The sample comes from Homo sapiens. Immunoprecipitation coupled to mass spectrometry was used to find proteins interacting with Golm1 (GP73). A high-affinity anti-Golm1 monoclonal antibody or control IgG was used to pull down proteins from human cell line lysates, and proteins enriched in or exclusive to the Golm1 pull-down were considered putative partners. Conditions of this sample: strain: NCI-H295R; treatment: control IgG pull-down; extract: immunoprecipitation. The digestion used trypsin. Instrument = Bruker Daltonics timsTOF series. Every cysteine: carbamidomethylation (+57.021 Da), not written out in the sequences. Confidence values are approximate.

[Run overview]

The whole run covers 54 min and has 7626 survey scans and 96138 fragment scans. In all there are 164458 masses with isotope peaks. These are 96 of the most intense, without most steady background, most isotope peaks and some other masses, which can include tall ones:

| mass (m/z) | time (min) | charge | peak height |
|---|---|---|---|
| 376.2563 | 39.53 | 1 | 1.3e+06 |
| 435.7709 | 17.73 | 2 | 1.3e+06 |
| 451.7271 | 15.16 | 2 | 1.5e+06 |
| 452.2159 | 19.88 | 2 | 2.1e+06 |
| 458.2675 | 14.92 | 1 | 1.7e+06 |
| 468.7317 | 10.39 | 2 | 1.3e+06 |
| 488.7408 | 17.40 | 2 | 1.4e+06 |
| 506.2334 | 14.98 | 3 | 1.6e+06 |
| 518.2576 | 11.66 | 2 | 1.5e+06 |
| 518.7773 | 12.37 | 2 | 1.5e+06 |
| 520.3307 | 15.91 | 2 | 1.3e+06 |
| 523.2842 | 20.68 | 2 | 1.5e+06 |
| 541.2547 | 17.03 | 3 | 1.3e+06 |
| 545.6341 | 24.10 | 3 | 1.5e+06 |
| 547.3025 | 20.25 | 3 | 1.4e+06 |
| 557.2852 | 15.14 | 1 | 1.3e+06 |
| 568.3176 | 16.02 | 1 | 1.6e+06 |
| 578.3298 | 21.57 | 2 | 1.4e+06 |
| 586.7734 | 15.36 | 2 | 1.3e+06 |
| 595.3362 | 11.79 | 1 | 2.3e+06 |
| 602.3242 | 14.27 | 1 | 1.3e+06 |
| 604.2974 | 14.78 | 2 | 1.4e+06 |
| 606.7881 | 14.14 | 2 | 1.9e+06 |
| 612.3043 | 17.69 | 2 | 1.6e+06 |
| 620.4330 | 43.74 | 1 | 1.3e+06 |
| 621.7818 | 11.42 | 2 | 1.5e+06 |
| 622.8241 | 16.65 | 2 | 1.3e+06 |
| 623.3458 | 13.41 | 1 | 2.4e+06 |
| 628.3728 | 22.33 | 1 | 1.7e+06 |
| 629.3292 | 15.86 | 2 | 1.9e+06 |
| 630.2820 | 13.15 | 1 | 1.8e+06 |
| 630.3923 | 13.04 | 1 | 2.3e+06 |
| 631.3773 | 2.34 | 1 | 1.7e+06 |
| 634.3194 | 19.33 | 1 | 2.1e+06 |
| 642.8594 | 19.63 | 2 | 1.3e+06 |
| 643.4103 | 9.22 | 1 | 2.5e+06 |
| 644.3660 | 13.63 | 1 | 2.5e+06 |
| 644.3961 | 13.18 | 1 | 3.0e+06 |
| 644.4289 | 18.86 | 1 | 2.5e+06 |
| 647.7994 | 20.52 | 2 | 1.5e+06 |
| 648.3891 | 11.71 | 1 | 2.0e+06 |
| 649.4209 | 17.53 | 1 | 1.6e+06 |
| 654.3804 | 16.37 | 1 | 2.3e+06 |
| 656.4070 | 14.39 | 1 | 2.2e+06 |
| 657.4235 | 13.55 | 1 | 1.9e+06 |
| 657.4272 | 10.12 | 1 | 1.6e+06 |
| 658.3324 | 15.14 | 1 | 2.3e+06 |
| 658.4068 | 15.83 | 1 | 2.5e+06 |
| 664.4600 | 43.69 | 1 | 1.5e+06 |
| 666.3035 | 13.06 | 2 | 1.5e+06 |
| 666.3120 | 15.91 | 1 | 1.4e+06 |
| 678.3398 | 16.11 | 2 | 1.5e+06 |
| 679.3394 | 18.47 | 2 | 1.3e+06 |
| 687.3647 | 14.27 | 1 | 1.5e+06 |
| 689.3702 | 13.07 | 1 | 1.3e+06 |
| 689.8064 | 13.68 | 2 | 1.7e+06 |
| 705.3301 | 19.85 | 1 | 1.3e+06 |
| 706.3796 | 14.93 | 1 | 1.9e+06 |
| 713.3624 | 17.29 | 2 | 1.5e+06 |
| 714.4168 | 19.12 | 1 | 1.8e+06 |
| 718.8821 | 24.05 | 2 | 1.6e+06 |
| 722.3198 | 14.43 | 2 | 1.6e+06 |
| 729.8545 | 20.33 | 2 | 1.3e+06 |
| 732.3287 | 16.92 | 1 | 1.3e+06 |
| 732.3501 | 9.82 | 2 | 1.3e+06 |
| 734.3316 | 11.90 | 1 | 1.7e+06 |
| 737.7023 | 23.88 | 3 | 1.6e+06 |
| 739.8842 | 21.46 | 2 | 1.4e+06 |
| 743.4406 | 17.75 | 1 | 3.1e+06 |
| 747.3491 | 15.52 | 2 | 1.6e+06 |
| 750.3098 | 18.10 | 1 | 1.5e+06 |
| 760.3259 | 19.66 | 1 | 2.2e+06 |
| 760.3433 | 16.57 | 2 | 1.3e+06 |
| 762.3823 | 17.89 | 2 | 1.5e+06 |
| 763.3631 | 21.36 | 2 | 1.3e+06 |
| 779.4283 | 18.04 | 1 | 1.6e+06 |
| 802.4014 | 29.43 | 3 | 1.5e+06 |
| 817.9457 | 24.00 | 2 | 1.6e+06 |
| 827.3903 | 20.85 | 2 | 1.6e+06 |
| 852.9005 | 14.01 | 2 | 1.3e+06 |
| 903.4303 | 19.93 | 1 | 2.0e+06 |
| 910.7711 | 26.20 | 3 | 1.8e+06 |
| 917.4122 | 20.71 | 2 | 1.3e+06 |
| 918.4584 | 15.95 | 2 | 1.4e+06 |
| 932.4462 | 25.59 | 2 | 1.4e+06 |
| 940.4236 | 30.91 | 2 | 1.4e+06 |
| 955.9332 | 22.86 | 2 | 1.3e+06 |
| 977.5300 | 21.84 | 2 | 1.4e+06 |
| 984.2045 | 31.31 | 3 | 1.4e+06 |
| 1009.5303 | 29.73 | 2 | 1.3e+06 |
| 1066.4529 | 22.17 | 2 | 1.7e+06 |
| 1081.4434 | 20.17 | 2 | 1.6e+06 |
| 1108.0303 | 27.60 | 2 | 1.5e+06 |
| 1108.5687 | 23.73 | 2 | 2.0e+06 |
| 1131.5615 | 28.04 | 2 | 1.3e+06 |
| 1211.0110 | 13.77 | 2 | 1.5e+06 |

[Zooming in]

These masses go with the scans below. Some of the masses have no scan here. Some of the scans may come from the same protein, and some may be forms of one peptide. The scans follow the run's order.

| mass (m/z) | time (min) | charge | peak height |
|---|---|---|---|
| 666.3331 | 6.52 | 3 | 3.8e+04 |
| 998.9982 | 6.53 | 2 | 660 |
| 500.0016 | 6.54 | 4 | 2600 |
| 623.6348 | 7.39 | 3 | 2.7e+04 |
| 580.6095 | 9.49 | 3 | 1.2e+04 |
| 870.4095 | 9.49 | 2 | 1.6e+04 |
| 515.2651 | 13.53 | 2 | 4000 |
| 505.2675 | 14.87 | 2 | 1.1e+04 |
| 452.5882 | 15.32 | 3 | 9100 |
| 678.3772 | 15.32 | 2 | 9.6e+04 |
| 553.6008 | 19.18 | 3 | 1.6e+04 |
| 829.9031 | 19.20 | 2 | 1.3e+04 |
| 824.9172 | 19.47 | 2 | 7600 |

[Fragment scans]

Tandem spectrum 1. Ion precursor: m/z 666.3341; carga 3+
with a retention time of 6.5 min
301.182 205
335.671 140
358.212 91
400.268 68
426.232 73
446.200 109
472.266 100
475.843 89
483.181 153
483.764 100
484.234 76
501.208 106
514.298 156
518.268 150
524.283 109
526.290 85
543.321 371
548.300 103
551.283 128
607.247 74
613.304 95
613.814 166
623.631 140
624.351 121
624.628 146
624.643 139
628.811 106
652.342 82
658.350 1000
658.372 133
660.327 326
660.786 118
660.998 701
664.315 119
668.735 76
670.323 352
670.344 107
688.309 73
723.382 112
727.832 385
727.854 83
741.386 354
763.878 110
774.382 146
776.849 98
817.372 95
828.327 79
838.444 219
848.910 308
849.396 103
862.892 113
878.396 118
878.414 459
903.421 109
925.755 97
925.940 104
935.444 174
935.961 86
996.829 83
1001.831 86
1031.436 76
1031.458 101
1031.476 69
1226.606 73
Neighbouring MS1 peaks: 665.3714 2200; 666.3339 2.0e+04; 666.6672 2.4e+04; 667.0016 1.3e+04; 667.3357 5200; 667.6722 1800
What each peak is:
301.182 → y3 +PGK
543.321 → y5 +NK
658.350 → y6 +N(deam)
1031.458 → y9 +EED
628.811 → y11²⁺ +PK
664.315 → y12²⁺ +A
763.878 → y14²⁺ +AQ
878.414 → y16²⁺ +ND
623.631 → y17³⁺ +L
670.344 → b6
741.386 → b7 +A
838.444 → b8 +P
483.764 → b9²⁺ +K
548.300 → b10²⁺ +E
670.323 → b12²⁺ +ED
727.832 → b13²⁺ +N(deam)
848.910 → b15²⁺ +NK
925.940 → b17²⁺ +PG
526.290 → y5-NH3
524.283 → b5-H2O
652.342 → b6-H2O
723.382 → b7-H2O
660.327 → p-H2O³⁺
426.232 → int APKE
484.234 → int PKEE
Shortlist:
  KLNDAQAPKEEDN(deam)NKPGK | 99%
From: Immunoglobulin G-binding protein A (spa, P38507, Staphylococcus aureus), a common contaminant

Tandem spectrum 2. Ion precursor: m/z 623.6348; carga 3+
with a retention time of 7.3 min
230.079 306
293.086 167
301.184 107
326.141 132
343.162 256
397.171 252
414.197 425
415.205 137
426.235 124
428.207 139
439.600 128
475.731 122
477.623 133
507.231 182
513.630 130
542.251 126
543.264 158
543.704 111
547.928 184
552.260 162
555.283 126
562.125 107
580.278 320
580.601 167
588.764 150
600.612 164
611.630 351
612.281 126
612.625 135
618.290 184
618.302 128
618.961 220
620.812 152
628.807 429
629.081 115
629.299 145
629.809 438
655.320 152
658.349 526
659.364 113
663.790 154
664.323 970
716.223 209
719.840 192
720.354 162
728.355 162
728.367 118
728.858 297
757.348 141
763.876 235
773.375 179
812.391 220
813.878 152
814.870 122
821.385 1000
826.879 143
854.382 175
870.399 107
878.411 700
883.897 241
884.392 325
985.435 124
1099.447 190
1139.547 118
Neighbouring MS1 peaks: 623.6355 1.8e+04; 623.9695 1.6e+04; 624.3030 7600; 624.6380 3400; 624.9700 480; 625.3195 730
Against scan 1, this peptide measures about 128.10 Da lighter. Recurring here: scan 1's y3, y6, y11²⁺, y12²⁺, y14²⁺ and y16²⁺. Shifted by that mass, divided by the ion's charge: scan 1's b6 to 542.251 (b5 here), b13²⁺ to 663.790 (b12²⁺ here).
What each peak is:
301.184 → y3 +PGK
658.349 → y6 +N(deam)NK
773.375 → y7 +D
580.278 → y10²⁺ +KEE
628.807 → y11²⁺ +P
664.323 → y12²⁺ +A
728.355 → y13²⁺ +Q
763.876 → y14²⁺ +A
821.385 → y15²⁺ +D
547.928 → y15³⁺
878.411 → y16²⁺ +N
343.162 → b3 +LND
414.197 → b4 +A
542.251 → b5 +Q
663.790 → b12²⁺
507.231 → y9-H2O²⁺
655.320 → y12-H2O²⁺
719.840 → y13-NH3²⁺
812.391 → y15-H2O²⁺
397.171 → b4-NH3
475.731 → b9-NH3²⁺
426.235 → int APKE
Shortlist:
  LNDAQAPKEEDN(deam)NKPGK | 60%
  LNDAQAPKEEDNN(deam)KPGK | 30%
From: Immunoglobulin G-binding protein A (spa, P38507, Staphylococcus aureus), a common contaminant

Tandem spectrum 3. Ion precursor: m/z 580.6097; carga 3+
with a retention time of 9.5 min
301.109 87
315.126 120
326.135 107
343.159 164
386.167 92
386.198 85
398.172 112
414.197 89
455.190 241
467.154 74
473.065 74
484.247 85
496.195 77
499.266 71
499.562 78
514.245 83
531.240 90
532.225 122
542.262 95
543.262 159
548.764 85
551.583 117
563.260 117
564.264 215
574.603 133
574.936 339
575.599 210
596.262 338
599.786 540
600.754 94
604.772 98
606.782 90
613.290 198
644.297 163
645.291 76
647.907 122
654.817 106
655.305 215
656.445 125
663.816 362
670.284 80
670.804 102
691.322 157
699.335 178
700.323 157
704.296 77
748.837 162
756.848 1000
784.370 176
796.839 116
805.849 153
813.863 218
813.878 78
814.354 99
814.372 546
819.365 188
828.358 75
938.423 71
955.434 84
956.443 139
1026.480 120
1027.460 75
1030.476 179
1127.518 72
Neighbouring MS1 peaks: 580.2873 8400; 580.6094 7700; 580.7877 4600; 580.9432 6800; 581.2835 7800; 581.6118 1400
What each peak is:
644.297 → y6
1030.476 → y9 +KEE
1127.518 → y10 +P
564.264 → y10²⁺
599.786 → y11²⁺ +A
663.816 → y12²⁺ +Q
699.335 → y13²⁺ +A
756.848 → y14²⁺ +D
813.878 → y15²⁺ +N
343.159 → b3 +LND
414.197 → b4 +A
542.262 → b5 +Q
613.290 → b6 +A
484.247 → b9²⁺ +PKE
548.764 → b10²⁺ +E
784.370 → b14²⁺
654.817 → y12-H2O²⁺
655.305 → y12-NH3²⁺
326.135 → b3-NH3
596.262 → b6-NH3
574.603 → p-H2O³⁺
574.936 → p-NH3³⁺
315.126 → int DAQ
386.167 → int DAQA
Shortlist:
  LNDAQAPKEEDNNKPG | 99%
From: Immunoglobulin G-binding protein A (spa, P38507, Staphylococcus aureus), a common contaminant

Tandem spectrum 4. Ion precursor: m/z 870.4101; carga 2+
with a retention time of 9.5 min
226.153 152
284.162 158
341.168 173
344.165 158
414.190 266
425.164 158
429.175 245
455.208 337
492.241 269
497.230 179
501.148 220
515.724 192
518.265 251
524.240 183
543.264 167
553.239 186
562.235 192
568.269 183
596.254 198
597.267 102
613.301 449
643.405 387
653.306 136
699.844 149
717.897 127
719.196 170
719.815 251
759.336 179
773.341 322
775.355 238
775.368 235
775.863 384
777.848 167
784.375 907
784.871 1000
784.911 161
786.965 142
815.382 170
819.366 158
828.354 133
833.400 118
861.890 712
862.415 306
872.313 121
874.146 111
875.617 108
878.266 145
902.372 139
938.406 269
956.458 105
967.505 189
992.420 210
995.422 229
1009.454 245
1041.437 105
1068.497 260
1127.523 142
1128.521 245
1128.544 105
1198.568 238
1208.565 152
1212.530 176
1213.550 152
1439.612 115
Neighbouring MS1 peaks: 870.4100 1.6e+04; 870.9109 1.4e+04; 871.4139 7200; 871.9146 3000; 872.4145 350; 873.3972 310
What each peak is:
773.341 → y7
902.372 → y8 +E
1127.523 → y10 +PK
1198.568 → y11 +A
613.301 → b6
1439.612 → b13
784.375 → b14²⁺ +K
284.162 → y3-NH3
524.240 → b5-H2O
597.267 → b11-H2O²⁺
775.368 → b14-H2O²⁺
775.863 → b14-NH3²⁺
861.890 → p-NH3²⁺
429.175 → int NDAQ
784.871 → b14²⁺ iso1
Shortlist:
  LNDAQAPKEEDNNKPG | 50%
  none of these | 50%
From: Immunoglobulin G-binding protein A (spa, P38507, Staphylococcus aureus), a common contaminant, if the peptide is right

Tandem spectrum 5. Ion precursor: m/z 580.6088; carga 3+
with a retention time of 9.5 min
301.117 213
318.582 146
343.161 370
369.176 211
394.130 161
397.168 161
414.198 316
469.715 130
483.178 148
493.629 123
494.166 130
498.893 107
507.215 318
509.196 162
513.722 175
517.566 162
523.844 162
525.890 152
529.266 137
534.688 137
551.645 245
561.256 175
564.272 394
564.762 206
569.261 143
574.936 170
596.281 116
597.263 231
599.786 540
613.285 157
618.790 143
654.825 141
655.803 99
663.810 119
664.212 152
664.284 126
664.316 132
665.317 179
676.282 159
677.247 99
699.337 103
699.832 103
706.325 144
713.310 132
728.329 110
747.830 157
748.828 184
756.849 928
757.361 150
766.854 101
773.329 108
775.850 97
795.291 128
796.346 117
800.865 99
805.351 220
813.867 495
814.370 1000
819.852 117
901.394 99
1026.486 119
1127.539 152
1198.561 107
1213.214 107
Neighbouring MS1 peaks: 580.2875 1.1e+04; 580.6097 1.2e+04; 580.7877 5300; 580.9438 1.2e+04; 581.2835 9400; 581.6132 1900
Same precursor as scan 3 and at about the same time. The peaks in common include that scan's b6, y10, y10²⁺, y11²⁺, y12²⁺, y13²⁺, y14²⁺ and y15²⁺.
What each peak is:
529.266 → y5
773.329 → y7 +ED
1127.539 → y10 +PKE
564.272 → y10²⁺
1198.561 → y11 +A
599.786 → y11²⁺
663.810 → y12²⁺ +Q
699.337 → y13²⁺ +A
756.849 → y14²⁺ +D
813.867 → y15²⁺ +N
343.161 → b3 +LND
414.198 → b4 +A
613.285 → b6 +QA
654.825 → y12-H2O²⁺
747.830 → y14-H2O²⁺
805.351 → y15-NH3²⁺
397.168 → b4-NH3
775.850 → b14-NH3²⁺
574.936 → p-NH3³⁺
713.310 → int PKEEDN
664.316 → y12²⁺ iso1
Shortlist:
  LNDAQAPKEEDNNKPG | 99%
From: Immunoglobulin G-binding protein A (spa, P38507, Staphylococcus aureus), a common contaminant

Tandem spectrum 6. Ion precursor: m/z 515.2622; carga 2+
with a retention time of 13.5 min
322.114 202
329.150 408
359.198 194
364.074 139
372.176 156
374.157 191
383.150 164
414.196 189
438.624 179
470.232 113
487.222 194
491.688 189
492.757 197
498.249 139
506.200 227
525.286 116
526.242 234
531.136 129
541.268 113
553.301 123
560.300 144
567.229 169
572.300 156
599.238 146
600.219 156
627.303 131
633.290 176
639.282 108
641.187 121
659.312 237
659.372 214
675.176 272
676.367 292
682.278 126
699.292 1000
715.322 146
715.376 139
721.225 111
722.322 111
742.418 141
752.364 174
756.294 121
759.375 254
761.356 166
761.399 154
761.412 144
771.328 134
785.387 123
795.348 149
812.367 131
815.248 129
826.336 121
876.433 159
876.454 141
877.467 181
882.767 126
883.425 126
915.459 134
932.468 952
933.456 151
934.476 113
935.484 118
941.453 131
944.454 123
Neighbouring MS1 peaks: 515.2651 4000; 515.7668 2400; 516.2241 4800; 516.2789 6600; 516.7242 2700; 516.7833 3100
What each peak is:
560.300 → y5
659.372 → y6 +V
932.468 → y9 +GDT
470.232 → b5
699.292 → b7 +ND
812.367 → b8 +I
883.425 → b9 +A
742.418 → y7-H2O
915.459 → y9-NH3
682.278 → b7-NH3
795.348 → b8-NH3
414.196 → int NDIA
Shortlist:
  PGDTVNDIAK | 99%
From: Immunoglobulin G-binding protein A (spa, P38507, Staphylococcus aureus), a common contaminant

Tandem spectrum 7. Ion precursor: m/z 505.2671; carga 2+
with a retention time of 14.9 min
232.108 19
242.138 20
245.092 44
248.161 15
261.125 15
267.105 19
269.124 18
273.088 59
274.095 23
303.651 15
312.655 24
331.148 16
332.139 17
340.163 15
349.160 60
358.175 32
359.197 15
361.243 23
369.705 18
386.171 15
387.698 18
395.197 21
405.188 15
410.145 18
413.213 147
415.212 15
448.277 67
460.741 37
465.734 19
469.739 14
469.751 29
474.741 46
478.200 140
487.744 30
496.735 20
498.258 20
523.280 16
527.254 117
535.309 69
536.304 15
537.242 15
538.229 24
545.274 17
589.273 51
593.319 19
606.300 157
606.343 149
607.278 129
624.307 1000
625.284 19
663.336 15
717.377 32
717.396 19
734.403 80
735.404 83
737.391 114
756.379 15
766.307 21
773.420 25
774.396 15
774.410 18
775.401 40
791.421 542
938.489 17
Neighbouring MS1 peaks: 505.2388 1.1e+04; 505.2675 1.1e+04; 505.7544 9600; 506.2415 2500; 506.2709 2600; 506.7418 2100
What each peak is:
248.161 → y2 +TK
361.243 → y3 +L
448.277 → y4 +S
535.309 → y5 +S
606.343 → y6 +A
734.403 → y7 +Q
791.421 → y8 +G
938.489 → y9 +F
469.751 → y9²⁺
717.377 → y7-NH3
359.197 → y7-NH3²⁺
773.420 → y8-H2O
774.396 → y8-NH3
387.698 → y8-NH3²⁺
460.741 → y9-H2O²⁺
Shortlist:
  AFGQASSLTK | 99%
From: Zinc finger protein 358 (ZNF358, Q9NW07)

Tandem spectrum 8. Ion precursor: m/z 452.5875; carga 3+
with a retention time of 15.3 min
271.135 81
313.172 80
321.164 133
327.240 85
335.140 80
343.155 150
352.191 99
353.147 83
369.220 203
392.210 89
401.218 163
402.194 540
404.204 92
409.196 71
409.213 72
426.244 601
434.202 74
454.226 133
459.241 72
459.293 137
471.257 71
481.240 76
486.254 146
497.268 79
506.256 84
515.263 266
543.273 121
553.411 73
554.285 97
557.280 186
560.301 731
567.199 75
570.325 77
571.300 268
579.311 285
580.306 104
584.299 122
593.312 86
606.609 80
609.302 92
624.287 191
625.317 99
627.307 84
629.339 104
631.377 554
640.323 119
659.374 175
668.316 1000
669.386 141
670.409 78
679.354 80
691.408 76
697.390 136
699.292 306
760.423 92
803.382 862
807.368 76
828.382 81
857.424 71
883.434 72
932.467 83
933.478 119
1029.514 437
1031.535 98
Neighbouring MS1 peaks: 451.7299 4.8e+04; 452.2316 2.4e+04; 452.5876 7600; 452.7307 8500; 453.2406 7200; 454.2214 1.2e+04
Compared with scan 6, the neutral mass is about 326.23 Da heavier. The peaks in common include that scan's y5, y6 and y9.
What each peak is:
560.301 → y5
659.374 → y6 +V
760.423 → y7 +T
932.467 → y9 +GD
1029.514 → y10 +P
515.263 → y10²⁺
579.311 → y11²⁺ +K
327.240 → b3 +VVK
697.390 → b7
543.273 → y5-NH3
857.424 → y8-H2O
506.256 → y10-H2O²⁺
Shortlist:
  VVKPGDTVNDIAK | 99%
From: Immunoglobulin G-binding protein A (spa, P38507, Staphylococcus aureus), a common contaminant

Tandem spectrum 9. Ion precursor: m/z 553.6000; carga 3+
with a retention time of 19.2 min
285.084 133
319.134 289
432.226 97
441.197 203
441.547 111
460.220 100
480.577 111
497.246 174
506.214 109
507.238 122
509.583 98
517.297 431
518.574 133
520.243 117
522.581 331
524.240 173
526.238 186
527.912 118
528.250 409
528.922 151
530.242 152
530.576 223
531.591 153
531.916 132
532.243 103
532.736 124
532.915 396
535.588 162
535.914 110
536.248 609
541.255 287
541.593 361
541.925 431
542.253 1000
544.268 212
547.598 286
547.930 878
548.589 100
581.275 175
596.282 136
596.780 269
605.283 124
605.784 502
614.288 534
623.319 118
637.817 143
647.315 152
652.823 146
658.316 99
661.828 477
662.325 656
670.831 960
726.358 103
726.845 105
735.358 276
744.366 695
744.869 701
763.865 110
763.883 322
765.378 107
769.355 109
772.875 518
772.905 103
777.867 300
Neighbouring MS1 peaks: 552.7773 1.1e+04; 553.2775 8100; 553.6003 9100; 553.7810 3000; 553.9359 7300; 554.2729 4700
What each peak is:
517.297 → y5
614.288 → y11²⁺
670.831 → y12²⁺ +I
744.366 → y13²⁺ +F
772.875 → y14²⁺ +G
319.134 → b3 +NGF
432.226 → b4 +I
647.315 → b6 +QS
441.197 → y8-H2O²⁺
541.255 → y10-H2O²⁺
605.283 → y11-H2O²⁺
605.784 → y11-NH3²⁺
661.828 → y12-H2O²⁺
662.325 → y12-NH3²⁺
735.358 → y13-H2O²⁺
763.883 → y14-H2O²⁺
547.598 → p-H2O³⁺
547.930 → p-NH3³⁺
744.869 → y13²⁺ iso1
Shortlist:
  NGFIQSLKDDPSVSK + an aluminium ion in place of three protons (+23.958 Da) (site open) | 40%
  none of these | 60%
From: Immunoglobulin G-binding protein A (spa, P38507, Staphylococcus aureus), a common contaminant, if the peptide is right

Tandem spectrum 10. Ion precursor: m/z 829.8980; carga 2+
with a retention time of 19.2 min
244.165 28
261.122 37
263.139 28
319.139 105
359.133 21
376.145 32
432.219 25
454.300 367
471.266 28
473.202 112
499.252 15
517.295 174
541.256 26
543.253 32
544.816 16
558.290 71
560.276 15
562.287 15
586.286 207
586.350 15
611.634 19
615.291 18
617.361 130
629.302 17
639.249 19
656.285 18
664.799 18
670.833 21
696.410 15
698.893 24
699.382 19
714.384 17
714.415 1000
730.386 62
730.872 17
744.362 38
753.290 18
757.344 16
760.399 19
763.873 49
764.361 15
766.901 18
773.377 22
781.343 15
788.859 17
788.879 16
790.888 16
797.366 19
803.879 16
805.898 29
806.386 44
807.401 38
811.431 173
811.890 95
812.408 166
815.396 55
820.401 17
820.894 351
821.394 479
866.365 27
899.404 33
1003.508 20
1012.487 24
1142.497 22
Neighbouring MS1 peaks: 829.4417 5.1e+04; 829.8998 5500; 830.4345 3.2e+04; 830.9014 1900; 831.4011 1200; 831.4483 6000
What each peak is:
517.295 → y5
656.285 → y6 +D(al)
899.404 → y8 +KD
1012.487 → y9 +L
670.833 → y12²⁺ +IQS
744.362 → y13²⁺ +F
319.139 → b3 +NGF
432.219 → b4 +I
560.276 → b5 +Q
760.399 → b7 +SL
1003.508 → b9 +KD
1142.497 → b10 +D(al)
639.249 → y6-NH3
753.290 → y7-H2O
541.256 → y10-H2O²⁺
763.873 → y14-H2O²⁺
764.361 → y14-NH3²⁺
543.253 → b5-NH3
629.302 → b6-H2O
820.894 → p-H2O²⁺
821.394 → p-NH3²⁺
Shortlist:
  NGFIQSLKDDPSVSK + an aluminium ion in place of three protons (+23.958 Da) (site open) | 90%
From: Immunoglobulin G-binding protein A (spa, P38507, Staphylococcus aureus), a common contaminant

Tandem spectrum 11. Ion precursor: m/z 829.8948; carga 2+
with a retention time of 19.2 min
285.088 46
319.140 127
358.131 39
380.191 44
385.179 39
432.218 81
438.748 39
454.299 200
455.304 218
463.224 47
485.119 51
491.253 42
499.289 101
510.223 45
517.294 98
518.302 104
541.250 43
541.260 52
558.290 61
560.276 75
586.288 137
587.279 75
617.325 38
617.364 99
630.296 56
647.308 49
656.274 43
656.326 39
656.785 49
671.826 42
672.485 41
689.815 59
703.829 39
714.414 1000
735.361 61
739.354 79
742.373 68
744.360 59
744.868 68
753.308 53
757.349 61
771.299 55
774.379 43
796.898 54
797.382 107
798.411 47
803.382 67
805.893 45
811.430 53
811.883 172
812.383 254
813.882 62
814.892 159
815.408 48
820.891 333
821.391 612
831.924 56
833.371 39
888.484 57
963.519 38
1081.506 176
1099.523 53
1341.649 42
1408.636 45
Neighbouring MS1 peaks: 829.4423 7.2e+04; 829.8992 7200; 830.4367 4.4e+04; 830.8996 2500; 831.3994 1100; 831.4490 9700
The same precursor as scan 10 and at about the same time. Recurring here: that scan's b3, b4, b5, y5, y6 and y13²⁺.
What each peak is:
517.294 → y5
656.274 → y6 +D(al)
771.299 → y7 +D
1099.523 → y10 +SLK
744.360 → y13²⁺ +FIQ
319.140 → b3 +NGF
432.218 → b4 +I
560.276 → b5 +Q
647.308 → b6 +S
888.484 → b8 +LK
499.289 → y5-H2O
1081.506 → y10-H2O
541.260 → y10-H2O²⁺
735.361 → y13-H2O²⁺
742.373 → b7-H2O
1408.636 → b13-NH3
820.891 → p-H2O²⁺
821.391 → p-NH3²⁺
744.868 → y13²⁺ iso1
Shortlist:
  NGFIQSLKDDPSVSK + an aluminium ion in place of three protons (+23.958 Da) (site open) | 90%
From: Immunoglobulin G-binding protein A (spa, P38507, Staphylococcus aureus), a common contaminant

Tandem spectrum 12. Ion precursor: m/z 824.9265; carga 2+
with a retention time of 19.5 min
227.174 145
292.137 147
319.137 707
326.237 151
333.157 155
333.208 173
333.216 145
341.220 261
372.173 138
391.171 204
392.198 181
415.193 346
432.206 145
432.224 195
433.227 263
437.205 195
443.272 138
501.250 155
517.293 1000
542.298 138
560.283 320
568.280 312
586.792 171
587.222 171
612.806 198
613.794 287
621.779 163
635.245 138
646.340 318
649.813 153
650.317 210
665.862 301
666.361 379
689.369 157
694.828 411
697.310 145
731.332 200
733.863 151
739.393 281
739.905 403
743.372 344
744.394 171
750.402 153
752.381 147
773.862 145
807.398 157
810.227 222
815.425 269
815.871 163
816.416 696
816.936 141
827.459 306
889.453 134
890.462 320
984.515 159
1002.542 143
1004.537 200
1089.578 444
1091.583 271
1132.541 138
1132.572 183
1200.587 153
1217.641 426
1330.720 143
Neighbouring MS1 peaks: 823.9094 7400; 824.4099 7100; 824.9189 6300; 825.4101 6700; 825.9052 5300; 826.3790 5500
What each peak is: -
Shortlist: unidentified

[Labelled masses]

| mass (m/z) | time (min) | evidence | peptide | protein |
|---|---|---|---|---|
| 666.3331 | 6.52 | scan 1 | KLNDAQAPKEEDN(deam)NKPGK | spa of Staphylococcus aureus, a contaminant |
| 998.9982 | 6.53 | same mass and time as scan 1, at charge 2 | KLNDAQAPKEEDN(deam)NKPGK | spa of Staphylococcus aureus, a contaminant |
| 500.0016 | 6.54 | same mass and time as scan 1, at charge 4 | KLNDAQAPKEEDN(deam)NKPGK | spa of Staphylococcus aureus, a contaminant |
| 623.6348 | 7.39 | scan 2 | LNDAQAPKEEDN(deam)NKPGK (site uncertain) | spa of Staphylococcus aureus, a contaminant |
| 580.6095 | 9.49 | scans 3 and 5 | LNDAQAPKEEDNNKPG | spa of Staphylococcus aureus, a contaminant |
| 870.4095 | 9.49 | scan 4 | LNDAQAPKEEDNNKPG (only a guess) | spa of Staphylococcus aureus, a contaminant, if the peptide is right |
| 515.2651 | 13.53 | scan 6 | PGDTVNDIAK | spa of Staphylococcus aureus, a contaminant |
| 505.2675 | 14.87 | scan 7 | AFGQASSLTK | ZNF358 |
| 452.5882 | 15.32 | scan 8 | VVKPGDTVNDIAK | spa of Staphylococcus aureus, a contaminant |
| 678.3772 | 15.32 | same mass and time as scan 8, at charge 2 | VVKPGDTVNDIAK | spa of Staphylococcus aureus, a contaminant |
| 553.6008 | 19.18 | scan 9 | NGFIQSLKDDPSVSK + an aluminium ion in place of three protons (+23.958 Da) (site open) (only a guess) | spa of Staphylococcus aureus, a contaminant, if the peptide is right |
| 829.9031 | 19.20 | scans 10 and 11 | NGFIQSLKDDPSVSK with an aluminium ion in place of three protons (+23.958 Da); the site is not settled | spa of Staphylococcus aureus, a contaminant |
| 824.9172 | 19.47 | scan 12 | not assigned | - |

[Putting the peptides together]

- Scans 1, 2, 3, 5, 6, 8, 10 and 11: 6 peptides of Immunoglobulin G-binding protein A (spa, P38507, Staphylococcus aureus), a common contaminant. These scans cover residues 297-311, 319-336 and 416-428 of its 508 residues. Scans 4 and 9 may belong here too.